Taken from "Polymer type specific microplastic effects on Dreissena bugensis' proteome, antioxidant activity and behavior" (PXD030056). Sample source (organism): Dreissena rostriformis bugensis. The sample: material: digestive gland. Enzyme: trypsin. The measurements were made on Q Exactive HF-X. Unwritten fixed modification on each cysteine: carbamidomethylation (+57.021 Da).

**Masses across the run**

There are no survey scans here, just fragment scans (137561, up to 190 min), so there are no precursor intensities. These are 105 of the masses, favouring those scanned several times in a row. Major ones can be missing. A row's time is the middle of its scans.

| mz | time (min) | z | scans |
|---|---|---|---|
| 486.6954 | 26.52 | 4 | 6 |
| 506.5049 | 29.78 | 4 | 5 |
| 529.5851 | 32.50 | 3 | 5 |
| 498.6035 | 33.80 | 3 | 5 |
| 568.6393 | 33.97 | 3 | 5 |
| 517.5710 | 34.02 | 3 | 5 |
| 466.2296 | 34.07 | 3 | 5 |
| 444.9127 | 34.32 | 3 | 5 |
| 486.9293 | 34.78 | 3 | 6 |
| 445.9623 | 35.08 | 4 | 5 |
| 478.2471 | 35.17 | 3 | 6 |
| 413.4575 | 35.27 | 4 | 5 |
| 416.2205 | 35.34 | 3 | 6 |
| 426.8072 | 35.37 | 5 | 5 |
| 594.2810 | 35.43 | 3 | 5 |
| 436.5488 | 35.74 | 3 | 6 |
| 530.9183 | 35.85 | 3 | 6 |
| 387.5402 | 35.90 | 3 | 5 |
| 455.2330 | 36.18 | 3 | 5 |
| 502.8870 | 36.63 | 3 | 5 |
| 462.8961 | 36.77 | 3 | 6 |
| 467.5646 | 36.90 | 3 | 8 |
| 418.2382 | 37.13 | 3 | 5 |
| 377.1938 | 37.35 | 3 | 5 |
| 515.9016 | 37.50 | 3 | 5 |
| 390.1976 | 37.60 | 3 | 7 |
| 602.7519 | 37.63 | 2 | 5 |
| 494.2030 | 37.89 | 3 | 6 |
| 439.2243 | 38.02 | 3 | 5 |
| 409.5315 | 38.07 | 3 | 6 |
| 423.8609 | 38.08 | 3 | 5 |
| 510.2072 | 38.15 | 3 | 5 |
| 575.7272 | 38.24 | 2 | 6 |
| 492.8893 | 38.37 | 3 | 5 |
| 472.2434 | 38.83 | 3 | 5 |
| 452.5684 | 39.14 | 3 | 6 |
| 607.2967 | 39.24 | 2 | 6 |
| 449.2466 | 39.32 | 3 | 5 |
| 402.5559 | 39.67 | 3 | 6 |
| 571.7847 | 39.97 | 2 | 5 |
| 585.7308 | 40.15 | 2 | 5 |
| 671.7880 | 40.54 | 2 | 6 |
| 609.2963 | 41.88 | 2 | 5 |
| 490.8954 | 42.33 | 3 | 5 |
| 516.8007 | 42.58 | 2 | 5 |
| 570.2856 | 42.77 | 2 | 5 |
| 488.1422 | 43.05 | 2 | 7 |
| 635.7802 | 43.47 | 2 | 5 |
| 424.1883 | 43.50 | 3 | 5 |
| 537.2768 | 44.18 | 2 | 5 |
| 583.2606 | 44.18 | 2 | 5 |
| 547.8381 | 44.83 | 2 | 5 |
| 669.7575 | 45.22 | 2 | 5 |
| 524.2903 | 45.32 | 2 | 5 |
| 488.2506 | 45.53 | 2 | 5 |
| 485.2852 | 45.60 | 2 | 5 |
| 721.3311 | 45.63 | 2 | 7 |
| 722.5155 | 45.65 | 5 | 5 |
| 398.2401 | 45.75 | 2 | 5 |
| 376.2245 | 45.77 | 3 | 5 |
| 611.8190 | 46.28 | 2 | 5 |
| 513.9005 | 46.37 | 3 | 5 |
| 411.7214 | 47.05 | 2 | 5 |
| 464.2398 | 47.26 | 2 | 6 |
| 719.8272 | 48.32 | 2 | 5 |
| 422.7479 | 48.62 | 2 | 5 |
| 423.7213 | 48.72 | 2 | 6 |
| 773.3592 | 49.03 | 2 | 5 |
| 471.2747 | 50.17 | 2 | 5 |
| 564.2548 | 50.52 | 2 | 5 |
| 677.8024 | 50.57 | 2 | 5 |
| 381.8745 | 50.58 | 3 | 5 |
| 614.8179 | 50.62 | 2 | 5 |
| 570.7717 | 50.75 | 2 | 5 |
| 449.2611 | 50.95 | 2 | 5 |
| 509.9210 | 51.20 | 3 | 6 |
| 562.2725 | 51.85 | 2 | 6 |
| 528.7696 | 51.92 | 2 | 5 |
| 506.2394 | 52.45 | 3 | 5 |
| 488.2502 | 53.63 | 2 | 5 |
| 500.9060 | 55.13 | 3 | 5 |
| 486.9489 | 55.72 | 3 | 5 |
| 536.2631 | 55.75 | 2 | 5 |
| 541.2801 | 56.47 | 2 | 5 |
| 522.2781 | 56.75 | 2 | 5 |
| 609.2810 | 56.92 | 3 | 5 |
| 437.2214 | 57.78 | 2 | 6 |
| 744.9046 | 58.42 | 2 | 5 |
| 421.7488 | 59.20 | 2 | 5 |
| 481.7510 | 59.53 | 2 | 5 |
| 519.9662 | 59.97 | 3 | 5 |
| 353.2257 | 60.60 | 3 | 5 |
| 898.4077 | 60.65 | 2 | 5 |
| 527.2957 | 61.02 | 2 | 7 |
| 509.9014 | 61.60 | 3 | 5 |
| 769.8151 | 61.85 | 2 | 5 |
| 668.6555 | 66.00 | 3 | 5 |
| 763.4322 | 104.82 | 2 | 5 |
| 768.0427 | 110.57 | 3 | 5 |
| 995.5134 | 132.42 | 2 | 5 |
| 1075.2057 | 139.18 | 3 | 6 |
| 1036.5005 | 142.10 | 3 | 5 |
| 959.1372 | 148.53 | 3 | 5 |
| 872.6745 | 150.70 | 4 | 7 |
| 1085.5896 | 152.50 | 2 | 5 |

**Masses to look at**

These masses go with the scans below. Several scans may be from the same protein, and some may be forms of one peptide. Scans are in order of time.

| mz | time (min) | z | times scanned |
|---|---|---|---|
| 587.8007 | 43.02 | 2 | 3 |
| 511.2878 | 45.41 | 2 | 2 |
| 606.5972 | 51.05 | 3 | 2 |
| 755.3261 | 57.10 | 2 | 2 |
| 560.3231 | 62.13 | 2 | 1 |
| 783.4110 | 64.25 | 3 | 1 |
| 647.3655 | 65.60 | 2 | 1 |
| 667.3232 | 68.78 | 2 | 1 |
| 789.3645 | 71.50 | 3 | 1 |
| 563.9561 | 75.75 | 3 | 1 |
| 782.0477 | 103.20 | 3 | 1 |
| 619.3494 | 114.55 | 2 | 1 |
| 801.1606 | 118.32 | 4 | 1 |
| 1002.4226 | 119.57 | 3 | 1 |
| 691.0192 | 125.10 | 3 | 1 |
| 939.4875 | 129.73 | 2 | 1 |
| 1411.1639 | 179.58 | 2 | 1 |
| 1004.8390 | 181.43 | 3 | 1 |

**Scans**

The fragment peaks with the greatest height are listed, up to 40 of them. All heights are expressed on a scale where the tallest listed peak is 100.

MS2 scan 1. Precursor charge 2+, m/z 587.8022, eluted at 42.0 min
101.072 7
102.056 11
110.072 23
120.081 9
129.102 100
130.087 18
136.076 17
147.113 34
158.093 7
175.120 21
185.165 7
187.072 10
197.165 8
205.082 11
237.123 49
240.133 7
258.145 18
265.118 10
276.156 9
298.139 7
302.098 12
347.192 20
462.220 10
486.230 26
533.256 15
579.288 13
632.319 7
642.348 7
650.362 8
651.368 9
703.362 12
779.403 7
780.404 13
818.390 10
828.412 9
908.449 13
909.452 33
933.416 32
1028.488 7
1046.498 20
Fragment matches:
- 147.11: y(1)+
- 276.16: y(2)+
- 347.19: y(3)+
- 462.22: y(4)+
- 533.26: y(5)+
- 632.32: y(6)+
- 703.36: y(7)+
- 818.39: y(8)+
- 933.42: y(9)+
- 1046.50: y(10)+
- 642.35: b(6)+
- 828.41: b(8)+
- 1028.49: b(10)+
- 129.10: y(1)-H2O+
- 130.09: y(1)-NH3+
- 258.15: y(2)-H2O+
- 579.29: parent-NH3++
- 302.10: int. DDA
- 102.06: imm E
Peptide: KLDDAVADAEK - 99%
Source protein: 26S proteasome regulatory subunit Rpn7 N-terminal domain-containing protein (DPMN_118315, A0A9D4GH60, Dreissena polymorpha)

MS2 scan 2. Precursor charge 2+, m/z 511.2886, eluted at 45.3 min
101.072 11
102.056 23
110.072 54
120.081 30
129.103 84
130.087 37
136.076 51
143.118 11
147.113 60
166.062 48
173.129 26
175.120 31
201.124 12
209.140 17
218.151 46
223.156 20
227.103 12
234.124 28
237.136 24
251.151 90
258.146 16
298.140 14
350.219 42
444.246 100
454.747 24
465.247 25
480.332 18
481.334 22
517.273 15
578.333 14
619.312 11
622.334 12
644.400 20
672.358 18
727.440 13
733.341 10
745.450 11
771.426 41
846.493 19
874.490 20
Fragment matches:
- 147.11: y(1)+
- 218.15: y(2)+
- 444.25: y(4)+
- 672.36: y(6)+
- 771.43: y(7)+
- 454.75: y(8)++
- 251.15: b(2)+
- 350.22: b(3)+
- 578.33: b(5)+
- 129.10: y(1)-H2O+
- 130.09: y(1)-NH3+
- 201.12: y(2)-NH3+
- 223.16: a(2)+
- 209.14: int. HV-CO
- 227.10: int. PQ[Deamidated]
- 237.14: int. HV
- 298.14: int. PQ[Deamidated]A
- 465.25: int. HVID
- 110.07: imm H
Peptide: IHVIDPQ[Deamidated]AK - 98%
Source protein: CAP-Gly domain-containing protein (DPMN_037991, A0A9D4RPQ9, Dreissena polymorpha)

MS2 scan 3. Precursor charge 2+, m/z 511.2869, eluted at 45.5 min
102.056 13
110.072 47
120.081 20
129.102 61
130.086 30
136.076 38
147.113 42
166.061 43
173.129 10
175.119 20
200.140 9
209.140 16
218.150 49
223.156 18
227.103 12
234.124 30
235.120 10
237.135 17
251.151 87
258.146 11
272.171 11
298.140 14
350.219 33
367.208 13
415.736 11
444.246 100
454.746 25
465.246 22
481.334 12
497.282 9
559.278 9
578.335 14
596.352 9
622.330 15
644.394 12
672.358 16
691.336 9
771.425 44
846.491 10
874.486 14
The same precursor as scan 2 and at about the same time. The peaks in common include scan 2's b(3)+, b(5)+, y(1)+, y(2)+, y(4)+, y(6)+, y(7)+ and y(8)++.
Fragment matches:
- 147.11: y(1)+
- 218.15: y(2)+
- 444.25: y(4)+
- 559.28: y(5)+
- 672.36: y(6)+
- 771.43: y(7)+
- 454.75: y(8)++
- 251.15: b(2)+
- 350.22: b(3)+
- 578.34: b(5)+
- 129.10: y(1)-H2O+
- 130.09: y(1)-NH3+
- 200.14: y(2)-H2O+
- 223.16: a(2)+
- 209.14: int. HV-CO
- 227.10: int. PQ[Deamidated]
- 237.14: int. HV
- 298.14: int. PQ[Deamidated]A
- 465.25: int. HVID
- 110.07: imm H
Peptide: IHVIDPQ[Deamidated]AK - 98%
Source protein: CAP-Gly domain-containing protein (DPMN_037991, A0A9D4RPQ9, Dreissena polymorpha)

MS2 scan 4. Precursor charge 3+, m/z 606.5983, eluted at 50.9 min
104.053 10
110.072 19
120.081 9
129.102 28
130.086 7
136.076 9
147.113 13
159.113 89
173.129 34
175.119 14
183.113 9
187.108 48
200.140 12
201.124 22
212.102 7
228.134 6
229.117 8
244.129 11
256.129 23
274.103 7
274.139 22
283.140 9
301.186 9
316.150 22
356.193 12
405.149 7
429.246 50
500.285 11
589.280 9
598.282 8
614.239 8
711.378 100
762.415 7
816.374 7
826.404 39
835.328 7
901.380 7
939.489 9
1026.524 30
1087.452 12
Fragment matches:
- 147.11: y(1)+
- 901.38: y(8)+
- 1087.45: y(10)+
- 228.13: b(2)+
- 129.10: y(1)-H2O+
- 130.09: y(1)-NH3+
- 201.12: y(2)-NH3+
- 200.14: a(2)+
- 104.05: imm M
- 110.07: imm H
Peptide: QVMSADVGEDAECHAAK - 90%
Source protein: Importin N-terminal domain-containing protein (DPMN_100118, A0A9D4LGQ8, Dreissena polymorpha)

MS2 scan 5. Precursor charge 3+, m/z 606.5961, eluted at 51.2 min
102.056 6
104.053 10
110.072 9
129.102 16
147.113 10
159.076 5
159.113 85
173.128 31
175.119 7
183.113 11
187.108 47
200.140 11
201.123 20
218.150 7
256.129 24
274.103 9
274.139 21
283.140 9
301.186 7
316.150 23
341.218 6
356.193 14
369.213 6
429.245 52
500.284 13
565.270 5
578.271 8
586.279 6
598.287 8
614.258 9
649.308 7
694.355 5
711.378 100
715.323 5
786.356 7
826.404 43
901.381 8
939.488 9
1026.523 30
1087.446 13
Same precursor as scan 4 and at about the same time. Recurring here: scan 4's y(1)+, y(8)+ and y(10)+.
Fragment matches:
- 147.11: y(1)+
- 218.15: y(2)+
- 586.28: y(5)+
- 715.32: y(6)+
- 786.36: y(7)+
- 901.38: y(8)+
- 1087.45: y(10)+
- 129.10: y(1)-H2O+
- 201.12: y(2)-NH3+
- 614.26: b(6)-H2O+
- 200.14: a(2)+
- 102.06: imm E
- 104.05: imm M
- 110.07: imm H
Peptide: QVMSADVGEDAECHAAK - 90%
Source protein: Importin N-terminal domain-containing protein (DPMN_100118, A0A9D4LGQ8, Dreissena polymorpha)

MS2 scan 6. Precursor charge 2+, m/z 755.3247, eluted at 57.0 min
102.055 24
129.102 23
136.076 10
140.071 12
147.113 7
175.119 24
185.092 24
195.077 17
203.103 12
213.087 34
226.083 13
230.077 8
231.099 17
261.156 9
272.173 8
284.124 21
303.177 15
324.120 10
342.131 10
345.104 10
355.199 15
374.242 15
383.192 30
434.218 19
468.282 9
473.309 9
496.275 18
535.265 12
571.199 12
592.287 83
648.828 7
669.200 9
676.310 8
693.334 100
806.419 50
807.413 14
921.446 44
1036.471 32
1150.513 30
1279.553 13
Fragment matches:
- 175.12: y(1)+
- 303.18: y(2)+
- 434.22: y(3)+
- 535.27: y(4)+
- 592.29: y(5)+
- 693.33: y(6)+
- 806.42: y(7)+
- 921.45: y(8)+
- 1036.47: y(9)+
- 1150.51: y(10)+
- 1279.55: y(11)+
- 231.10: b(2)+
- 676.31: y(6)-NH3+
- 213.09: b(2)-H2O+
- 342.13: b(3)-H2O+
- 571.20: b(5)-H2O+
- 102.06: a(1)+
- 203.10: a(2)+
- 230.08: int. ND
- 345.10: int. NDD
Peptide: ETENDDLTGTMQR - 99%
Source protein: Importin N-terminal domain-containing protein (DPMN_100118, A0A9D4LGQ8, Dreissena polymorpha)

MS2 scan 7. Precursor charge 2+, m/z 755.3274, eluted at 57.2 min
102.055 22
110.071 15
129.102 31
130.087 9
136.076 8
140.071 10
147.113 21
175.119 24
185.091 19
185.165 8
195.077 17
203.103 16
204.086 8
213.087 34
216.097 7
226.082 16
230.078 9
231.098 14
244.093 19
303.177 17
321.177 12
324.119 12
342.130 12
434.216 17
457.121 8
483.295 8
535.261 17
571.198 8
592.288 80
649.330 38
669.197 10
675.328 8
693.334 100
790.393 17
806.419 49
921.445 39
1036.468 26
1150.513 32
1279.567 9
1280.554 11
The same precursor as scan 6 and at about the same time. Shared peaks include that scan's y(4)+, y(5)+, y(6)+, y(7)+, y(8)+, y(9)+, y(10)+ and y(11)+.
Fragment matches:
- 175.12: y(1)+
- 303.18: y(2)+
- 434.22: y(3)+
- 535.26: y(4)+
- 592.29: y(5)+
- 693.33: y(6)+
- 806.42: y(7)+
- 921.45: y(8)+
- 1036.47: y(9)+
- 1150.51: y(10)+
- 1279.57: y(11)+
- 231.10: b(2)+
- 675.33: y(6)-H2O+
- 213.09: b(2)-H2O+
- 342.13: b(3)-H2O+
- 571.20: b(5)-H2O+
- 102.06: a(1)+
- 203.10: a(2)+
- 216.10: int. EN-CO
- 226.08: int. EN-H2O
- 230.08: int. ND
- 244.09: int. EN
Peptide: ETENDDLTGTMQR - 99%
Source protein: Importin N-terminal domain-containing protein (DPMN_100118, A0A9D4LGQ8, Dreissena polymorpha)

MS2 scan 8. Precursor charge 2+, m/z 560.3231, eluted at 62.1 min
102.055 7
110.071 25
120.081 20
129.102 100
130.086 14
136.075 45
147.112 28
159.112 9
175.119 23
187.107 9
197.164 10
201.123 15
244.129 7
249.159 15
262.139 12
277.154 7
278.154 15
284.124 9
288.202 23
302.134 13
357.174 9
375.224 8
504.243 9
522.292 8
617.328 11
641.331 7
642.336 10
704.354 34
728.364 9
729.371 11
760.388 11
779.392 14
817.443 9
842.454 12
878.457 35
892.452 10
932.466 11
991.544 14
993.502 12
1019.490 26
Fragment matches:
- 147.11: y(1)+
- 262.14: y(2)+
- 375.22: y(3)+
- 522.29: y(4)+
- 779.39: y(6)+
- 878.46: y(7)+
- 991.54: y(8)+
- 129.10: y(1)-H2O+
- 130.09: y(1)-NH3+
- 244.13: y(2)-H2O+
- 357.17: int. VEQ
- 504.24: int. VEQF
- 102.06: imm E
- 120.08: imm F
Peptide: KIVEQFLDK - 99%
Source protein: Dynein heavy chain tail domain-containing protein (DPMN_048515, A0A9D4I2H3, Dreissena polymorpha)

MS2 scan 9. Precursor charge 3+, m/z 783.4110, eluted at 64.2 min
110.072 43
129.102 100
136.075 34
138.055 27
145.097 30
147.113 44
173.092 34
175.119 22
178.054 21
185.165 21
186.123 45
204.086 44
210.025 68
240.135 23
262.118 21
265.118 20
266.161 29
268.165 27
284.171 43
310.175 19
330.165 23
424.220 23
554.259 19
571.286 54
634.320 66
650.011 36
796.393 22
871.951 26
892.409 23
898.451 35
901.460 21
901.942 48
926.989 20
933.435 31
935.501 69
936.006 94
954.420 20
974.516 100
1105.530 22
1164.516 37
Fragment matches:
- 147.11: y(1)+
- 284.17: y(2)+
- 974.52: y(16)++
- 173.09: b(2)+
- 129.10: y(1)-H2O+
- 266.16: y(2)-H2O+
- 268.17: b(3)-H2O+
- 145.10: a(2)+
- 330.17: int. TLD
- 110.07: imm H
Peptide: ATLDPNQREEAEKQLEIVHK - 60%
Source protein: Importin N-terminal domain-containing protein (DPMN_100118, A0A9D4LGQ8, Dreissena polymorpha), if the peptide is right

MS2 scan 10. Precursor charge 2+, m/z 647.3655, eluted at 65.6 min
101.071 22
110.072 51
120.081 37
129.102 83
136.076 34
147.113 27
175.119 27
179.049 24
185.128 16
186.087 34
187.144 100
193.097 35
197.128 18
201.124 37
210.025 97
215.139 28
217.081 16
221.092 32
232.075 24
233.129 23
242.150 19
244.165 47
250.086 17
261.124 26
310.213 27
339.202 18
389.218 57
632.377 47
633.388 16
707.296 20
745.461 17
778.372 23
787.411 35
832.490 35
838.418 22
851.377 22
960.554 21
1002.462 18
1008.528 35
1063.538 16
Fragment matches:
- 147.11: y(1)+
- 244.17: y(2)+
- 632.38: y(5)+
- 745.46: y(6)+
- 832.49: y(7)+
- 960.55: y(8)+
- 221.09: b(2)+
- 129.10: y(1)-H2O+
- 193.10: a(2)+
- 389.22: int. PYK
- 101.07: imm Q
- 136.08: imm Y
Peptide: GYIQSLPYKPK - 99%
Source protein: Mitogen-activated protein kinase (DPMN_007746, A0A9D4MWR7, Dreissena polymorpha)

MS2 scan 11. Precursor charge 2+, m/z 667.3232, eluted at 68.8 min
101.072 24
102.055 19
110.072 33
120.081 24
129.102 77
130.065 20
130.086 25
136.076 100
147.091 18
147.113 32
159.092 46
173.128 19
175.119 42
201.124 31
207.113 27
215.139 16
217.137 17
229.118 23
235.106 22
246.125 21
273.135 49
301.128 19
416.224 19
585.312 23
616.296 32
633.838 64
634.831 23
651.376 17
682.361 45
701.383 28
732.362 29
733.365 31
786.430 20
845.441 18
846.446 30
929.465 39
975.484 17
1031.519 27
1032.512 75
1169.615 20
Fragment matches:
- 175.12: y(1)+
- 416.22: y(4)+
- 732.36: y(7)+
- 845.44: y(8)+
- 1031.52: y(10)+
- 301.13: b(2)+
- 273.14: a(2)+
- 101.07: imm Q
- 102.06: imm E
- 159.09: imm W
- 733.37: y(7)+ isotope
- 846.45: y(8)+ isotope
Peptide: NWGELSQTPSGR at M+2 - 75%
Source protein: Dynein heavy chain tail domain-containing protein (DPMN_048515, A0A9D4I2H3, Dreissena polymorpha), if the peptide is right

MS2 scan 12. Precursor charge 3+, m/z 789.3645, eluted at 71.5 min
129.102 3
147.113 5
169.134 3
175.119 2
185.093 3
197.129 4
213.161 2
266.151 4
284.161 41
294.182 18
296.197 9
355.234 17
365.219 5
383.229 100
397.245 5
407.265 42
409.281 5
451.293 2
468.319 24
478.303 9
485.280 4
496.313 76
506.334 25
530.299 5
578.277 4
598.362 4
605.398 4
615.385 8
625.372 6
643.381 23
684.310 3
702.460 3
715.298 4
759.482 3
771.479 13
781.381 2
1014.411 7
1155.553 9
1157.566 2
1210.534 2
Fragment matches:
- 175.12: y(1)+
- 684.31: y(5)+
- 1155.55: y(9)+
- 578.28: y(9)++
- 715.30: b(6)+
- 1014.41: b(9)+
- 1210.53: b(11)+
Peptide: DREAENPSDPVPFNIHEQDR at M+1 - 80%
Source protein: Importin N-terminal domain-containing protein (DPMN_100118, A0A9D4LGQ8, Dreissena polymorpha), if the peptide is right

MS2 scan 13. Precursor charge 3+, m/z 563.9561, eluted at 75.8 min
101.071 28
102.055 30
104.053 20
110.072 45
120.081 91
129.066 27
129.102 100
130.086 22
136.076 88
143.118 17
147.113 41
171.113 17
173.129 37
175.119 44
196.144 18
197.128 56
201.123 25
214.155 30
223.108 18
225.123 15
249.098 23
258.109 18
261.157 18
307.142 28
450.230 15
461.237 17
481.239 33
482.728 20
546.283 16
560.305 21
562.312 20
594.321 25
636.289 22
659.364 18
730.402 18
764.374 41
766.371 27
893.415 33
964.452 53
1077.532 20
Fragment matches:
- 147.11: y(1)+
- 562.31: y(4)+
- 764.37: y(6)+
- 893.42: y(7)+
- 964.45: y(8)+
- 482.73: y(8)++
- 1077.53: y(9)+
- 129.10: y(1)-H2O+
- 130.09: y(1)-NH3+
- 225.12: b(2)-NH3+
- 481.24: b(4)-H2O+
- 594.32: b(5)-H2O+
- 101.07: a(1)+
- 214.16: a(2)+
- 102.06: imm E
- 104.05: imm M
Peptide: QIEQILAESDQMRK at M+1 - 90%
Source protein: Dynein heavy chain tail domain-containing protein (DPMN_048515, A0A9D4I2H3, Dreissena polymorpha)

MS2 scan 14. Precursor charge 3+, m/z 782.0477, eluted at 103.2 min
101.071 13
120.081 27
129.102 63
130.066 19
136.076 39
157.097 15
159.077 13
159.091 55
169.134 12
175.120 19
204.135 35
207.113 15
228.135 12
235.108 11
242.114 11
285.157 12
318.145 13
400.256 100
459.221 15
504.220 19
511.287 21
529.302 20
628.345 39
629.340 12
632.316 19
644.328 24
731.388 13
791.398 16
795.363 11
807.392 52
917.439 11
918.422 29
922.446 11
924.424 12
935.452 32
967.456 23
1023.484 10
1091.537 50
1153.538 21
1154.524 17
Fragment matches:
- 204.14: y(2)+
- 400.26: y(4)+
- 529.30: y(5)+
- 644.33: y(6)+
- 807.39: y(7)+
- 935.45: y(8)+
- 1091.54: y(10)+
- 159.08: b(2)+
- 967.46: b(9)+
- 1153.54: b(10)+
- 129.10: y(1)-H2O+
- 511.29: y(5)-H2O+
- 917.44: y(8)-H2O+
- 918.42: y(8)-NH3+
- 459.22: y(8)-H2O++
- 242.11: b(3)-H2O+
- 157.10: int. VG
- 228.14: int. VQ
- 285.16: int. GVQ
- 318.15: int. PGY
- 101.07: imm Q
- 120.08: imm F
- 136.08: imm Y
- 159.09: imm W
Peptide: GTTDFKPGYWVGVQYDEPVGK at M+1 - 99%
Source protein: CAP-Gly domain-containing protein (DPMN_037991, A0A9D4RPQ9, Dreissena polymorpha)

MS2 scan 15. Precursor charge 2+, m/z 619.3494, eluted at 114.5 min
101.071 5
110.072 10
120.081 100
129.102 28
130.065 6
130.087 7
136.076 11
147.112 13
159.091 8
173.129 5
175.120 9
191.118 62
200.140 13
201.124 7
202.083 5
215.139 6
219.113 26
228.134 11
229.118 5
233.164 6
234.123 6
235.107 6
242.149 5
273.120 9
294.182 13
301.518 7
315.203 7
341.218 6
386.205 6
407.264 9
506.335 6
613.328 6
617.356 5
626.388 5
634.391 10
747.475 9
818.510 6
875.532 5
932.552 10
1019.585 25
Fragment matches:
- 147.11: y(1)+
- 294.18: y(2)+
- 407.26: y(3)+
- 506.34: y(4)+
- 634.39: y(5)+
- 747.48: y(6)+
- 818.51: y(7)+
- 875.53: y(8)+
- 932.55: y(9)+
- 1019.59: y(10)+
- 219.11: b(2)+
- 129.10: y(1)-H2O+
- 130.09: y(1)-NH3+
- 191.12: a(2)+
- 200.14: int. QV-CO
- 202.08: int. SGG
- 228.13: int. QV
- 235.11: int. FS
- 242.15: int. IQ
- 273.12: int. SGGA
- 341.22: int. IQV
- 101.07: imm Q
- 120.08: imm F
Peptide: AFSGGAIQVLFK - 99%
Source protein: Importin N-terminal domain-containing protein (DPMN_100118, A0A9D4LGQ8, Dreissena polymorpha)

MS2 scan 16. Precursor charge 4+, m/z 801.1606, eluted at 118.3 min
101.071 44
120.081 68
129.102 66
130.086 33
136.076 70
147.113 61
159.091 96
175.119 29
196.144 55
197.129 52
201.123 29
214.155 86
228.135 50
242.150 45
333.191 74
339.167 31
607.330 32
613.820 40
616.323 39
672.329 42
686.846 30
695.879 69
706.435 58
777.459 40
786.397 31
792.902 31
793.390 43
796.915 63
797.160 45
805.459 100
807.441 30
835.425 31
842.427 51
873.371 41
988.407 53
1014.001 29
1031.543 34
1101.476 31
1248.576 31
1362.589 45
Fragment matches: -
Peptide: not identified

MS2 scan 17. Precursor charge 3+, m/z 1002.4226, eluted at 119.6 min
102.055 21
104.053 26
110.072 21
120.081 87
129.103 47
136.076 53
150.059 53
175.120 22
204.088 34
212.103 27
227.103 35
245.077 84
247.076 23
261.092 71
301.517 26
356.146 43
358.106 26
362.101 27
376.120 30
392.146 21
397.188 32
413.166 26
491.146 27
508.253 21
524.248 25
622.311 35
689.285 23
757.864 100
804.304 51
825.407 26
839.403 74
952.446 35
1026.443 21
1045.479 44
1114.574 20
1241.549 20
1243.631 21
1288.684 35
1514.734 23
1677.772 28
Fragment matches:
- 150.06: y(1)+
- 524.25: b(5)+
- 508.25: b(9)++
- 1114.57: b(10)+
- 1243.63: b(11)+
- 622.31: b(11)++
- 1514.73: b(14)+
- 757.86: b(14)++
- 261.09: y(2)-H2O+
- 376.12: y(3)-H2O+
- 356.15: int. PEE
- 392.15: int. FED
- 413.17: int. PEEG
- 102.06: imm E
- 104.05: imm M
- 110.07: imm H
- 120.08: imm F
- 136.08: imm Y
Peptide: YGGFVKPEHVEVGDFPEEGFEDM[Oxidation]DEM - 55%
Source protein: CAP-Gly domain-containing protein (DPMN_037991, A0A9D4RPQ9, Dreissena polymorpha), if the peptide is right

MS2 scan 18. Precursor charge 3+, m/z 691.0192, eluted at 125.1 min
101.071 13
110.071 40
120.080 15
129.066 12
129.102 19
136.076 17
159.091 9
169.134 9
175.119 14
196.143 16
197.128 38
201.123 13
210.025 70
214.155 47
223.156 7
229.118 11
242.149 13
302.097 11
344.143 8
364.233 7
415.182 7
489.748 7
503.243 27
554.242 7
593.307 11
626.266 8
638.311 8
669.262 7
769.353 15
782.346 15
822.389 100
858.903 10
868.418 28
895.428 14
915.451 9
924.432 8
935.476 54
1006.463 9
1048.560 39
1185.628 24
Fragment matches:
- 175.12: y(1)+
- 626.27: y(4)+
- 822.39: y(6)+
- 935.48: y(7)+
- 1048.56: y(8)+
- 1185.63: y(9)+
- 593.31: y(9)++
- 858.90: y(14)++
- 915.45: y(15)++
- 242.15: b(2)+
- 638.31: b(6)-H2O+
- 769.35: b(7)-H2O+
- 868.42: b(8)-H2O+
- 1006.46: b(9)-NH3+
- 503.24: b(9)-H2O++
- 101.07: a(1)+
- 214.16: a(2)+
- 169.13: int. PV-CO
- 197.13: int. PV
- 201.12: int. LD-CO
- 229.12: int. LD
- 302.10: int. DDA
- 344.14: int. LDD
- 364.23: int. HIL
- 415.18: int. LDDA
- 110.07: imm H
- 136.08: imm Y
Peptide: QILDDAMVHILPVCYQR - 99%
Source protein: Importin N-terminal domain-containing protein (DPMN_100118, A0A9D4LGQ8, Dreissena polymorpha)

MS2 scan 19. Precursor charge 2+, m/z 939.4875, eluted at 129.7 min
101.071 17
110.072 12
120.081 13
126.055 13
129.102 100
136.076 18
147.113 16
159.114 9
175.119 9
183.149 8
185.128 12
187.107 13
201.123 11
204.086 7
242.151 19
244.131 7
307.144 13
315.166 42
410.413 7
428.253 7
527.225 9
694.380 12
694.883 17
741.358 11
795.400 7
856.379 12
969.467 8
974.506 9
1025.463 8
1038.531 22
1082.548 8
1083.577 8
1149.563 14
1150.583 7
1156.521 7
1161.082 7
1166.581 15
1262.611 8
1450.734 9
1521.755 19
Fragment matches:
- 147.11: y(1)+
- 795.40: y(6)+
- 1038.53: y(9)+
- 1166.58: y(10)+
- 1450.73: y(13)+
- 187.11: b(2)+
- 315.17: b(3)+
- 428.25: b(4)+
- 1083.58: b(11)+
- 129.10: y(1)-H2O+
- 1149.56: y(10)-NH3+
- 694.38: b(7)-H2O+
- 159.11: a(2)+
- 244.13: int. GSV
- 101.07: imm Q
- 120.08: imm F
Peptide: SVQIANVQGSVMEQFLK - 90%
Source protein: Importin N-terminal domain-containing protein (DPMN_100118, A0A9D4LGQ8, Dreissena polymorpha)

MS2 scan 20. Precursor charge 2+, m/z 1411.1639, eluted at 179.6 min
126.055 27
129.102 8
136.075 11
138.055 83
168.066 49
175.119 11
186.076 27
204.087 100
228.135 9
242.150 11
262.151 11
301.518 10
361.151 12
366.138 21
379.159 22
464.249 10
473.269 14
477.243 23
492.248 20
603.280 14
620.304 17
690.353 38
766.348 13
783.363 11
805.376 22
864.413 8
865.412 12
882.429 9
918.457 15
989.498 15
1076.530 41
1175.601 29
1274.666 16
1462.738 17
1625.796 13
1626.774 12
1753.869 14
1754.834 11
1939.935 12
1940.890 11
Fragment matches:
- 175.12: y(1)+
- 262.15: y(2)+
- 477.24: y(4)+
- 690.35: y(6)+
- 805.38: y(7)+
- 918.46: y(8)+
- 989.50: y(9)+
- 1076.53: y(10)+
- 1175.60: y(11)+
- 1274.67: y(12)+
- 1462.74: y(14)+
- 1625.80: y(15)+
- 1753.87: y(17)+
- 1939.94: y(19)+
- 379.16: b(3)+
- 492.25: b(4)+
- 620.30: b(5)+
- 783.36: b(6)+
- 882.43: b(7)+
- 361.15: b(3)-H2O+
- 603.28: b(5)-NH3+
- 766.35: b(6)-NH3+
- 864.41: b(7)-H2O+
- 865.41: b(7)-NH3+
- 464.25: a(4)+
- 228.14: int. NL
- 242.15: int. LQ
- 136.08: imm Y
Peptide: YTNLQYVGEGAYGMVVSALDNVTNSR - 90%
Source protein: Mitogen-activated protein kinase (DPMN_007746, A0A9D4MWR7, Dreissena polymorpha)

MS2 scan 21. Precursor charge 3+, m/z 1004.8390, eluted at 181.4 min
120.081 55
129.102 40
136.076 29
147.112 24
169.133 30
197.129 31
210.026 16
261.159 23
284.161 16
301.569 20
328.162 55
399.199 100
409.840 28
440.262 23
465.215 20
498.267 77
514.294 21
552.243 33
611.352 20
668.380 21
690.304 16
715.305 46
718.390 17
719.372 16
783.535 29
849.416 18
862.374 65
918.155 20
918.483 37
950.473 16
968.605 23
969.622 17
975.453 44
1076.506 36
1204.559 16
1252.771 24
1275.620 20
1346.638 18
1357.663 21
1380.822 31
Fragment matches:
- 147.11: y(1)+
- 465.22: y(4)+
- 552.24: y(5)+
- 715.31: y(6)+
- 862.37: y(7)+
- 975.45: y(8)+
- 1076.51: y(9)+
- 1204.56: y(10)+
- 1346.64: y(12)+
- 1357.66: b(11)+
- 129.10: y(1)-H2O+
- 284.16: int. SPV
- 120.08: imm F
- 136.08: imm Y
Peptide: LKYDVFEDFLSPVIAAQTLFYSCASK - 90%
Source protein: Importin N-terminal domain-containing protein (DPMN_100118, A0A9D4LGQ8, Dreissena polymorpha)

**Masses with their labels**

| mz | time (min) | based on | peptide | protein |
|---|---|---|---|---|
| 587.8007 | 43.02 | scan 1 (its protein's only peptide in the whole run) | KLDDAVADAEK | 26S proteasome regulatory subunit Rpn7 N-terminal domain-containing protein (A0A9D4GH60) (rests on one peptide) |
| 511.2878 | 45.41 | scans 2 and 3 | IHVIDPQ[Deamidated]AK | CAP-Gly domain-containing protein (A0A9D4RPQ9) |
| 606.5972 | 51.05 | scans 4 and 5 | QVMSADVGEDAECHAAK | Importin N-terminal domain-containing protein (A0A9D4LGQ8) |
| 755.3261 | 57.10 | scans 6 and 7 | ETENDDLTGTMQR | Importin N-terminal domain-containing protein (A0A9D4LGQ8) |
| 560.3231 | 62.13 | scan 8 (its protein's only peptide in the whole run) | KIVEQFLDK | Dynein heavy chain tail domain-containing protein (A0A9D4I2H3) (rests on one peptide) |
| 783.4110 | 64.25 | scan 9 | ATLDPNQREEAEKQLEIVHK (uncertain) | Importin N-terminal domain-containing protein (A0A9D4LGQ8), if the peptide is right |
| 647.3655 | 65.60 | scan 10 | GYIQSLPYKPK | Mitogen-activated protein kinase (A0A9D4MWR7) |
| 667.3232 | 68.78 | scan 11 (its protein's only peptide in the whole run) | NWGELSQTPSGR at M+2 (uncertain) | Dynein heavy chain tail domain-containing protein (A0A9D4I2H3), if the peptide is right (rests on one peptide) |
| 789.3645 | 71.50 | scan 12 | DREAENPSDPVPFNIHEQDR at M+1 (uncertain) | Importin N-terminal domain-containing protein (A0A9D4LGQ8), if the peptide is right |
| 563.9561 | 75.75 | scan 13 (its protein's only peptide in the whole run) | QIEQILAESDQMRK at M+1 | Dynein heavy chain tail domain-containing protein (A0A9D4I2H3) (rests on one peptide) |
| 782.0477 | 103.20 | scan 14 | GTTDFKPGYWVGVQYDEPVGK at M+1 | CAP-Gly domain-containing protein (A0A9D4RPQ9) |
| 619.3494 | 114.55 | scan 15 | AFSGGAIQVLFK | Importin N-terminal domain-containing protein (A0A9D4LGQ8) |
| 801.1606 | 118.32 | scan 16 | unassigned | - |
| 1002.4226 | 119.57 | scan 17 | YGGFVKPEHVEVGDFPEEGFEDM[Oxidation]DEM (uncertain) | CAP-Gly domain-containing protein (A0A9D4RPQ9), if the peptide is right |
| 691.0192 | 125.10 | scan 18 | QILDDAMVHILPVCYQR | Importin N-terminal domain-containing protein (A0A9D4LGQ8) |
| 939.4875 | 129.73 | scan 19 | SVQIANVQGSVMEQFLK | Importin N-terminal domain-containing protein (A0A9D4LGQ8) |
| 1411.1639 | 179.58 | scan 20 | YTNLQYVGEGAYGMVVSALDNVTNSR | Mitogen-activated protein kinase (A0A9D4MWR7) |
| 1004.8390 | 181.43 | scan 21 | LKYDVFEDFLSPVIAAQTLFYSCASK | Importin N-terminal domain-containing protein (A0A9D4LGQ8) |

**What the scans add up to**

- Scans 2, 3 and 14: 2 peptides of CAP-Gly domain-containing protein (DPMN_037991, A0A9D4RPQ9, Dreissena polymorpha). These scans cover residues 87-95 and 187-207 of its 249 residues. Scan 17 may belong here too.
- Scans 4, 5, 6, 7, 15, 18, 19 and 21: 6 peptides of Importin N-terminal domain-containing protein (DPMN_100118, A0A9D4LGQ8, Dreissena polymorpha). These scans cover residues 169-185, 296-307, 379-404, 553-565, 723-739 and 801-817 of its 923 residues. Scans 9 and 12 may belong here too.
- Scans 8 and 13: 2 peptides of Dynein heavy chain tail domain-containing protein (DPMN_048515, A0A9D4I2H3, Dreissena polymorpha). These scans cover residues 272-280 and 343-356 of its 485 residues. Scan 11 may belong here too.
- Scans 10 and 20: 2 peptides of Mitogen-activated protein kinase (DPMN_007746, A0A9D4MWR7, Dreissena polymorpha). These scans cover residues 24-49 and 314-324 of its 416 residues.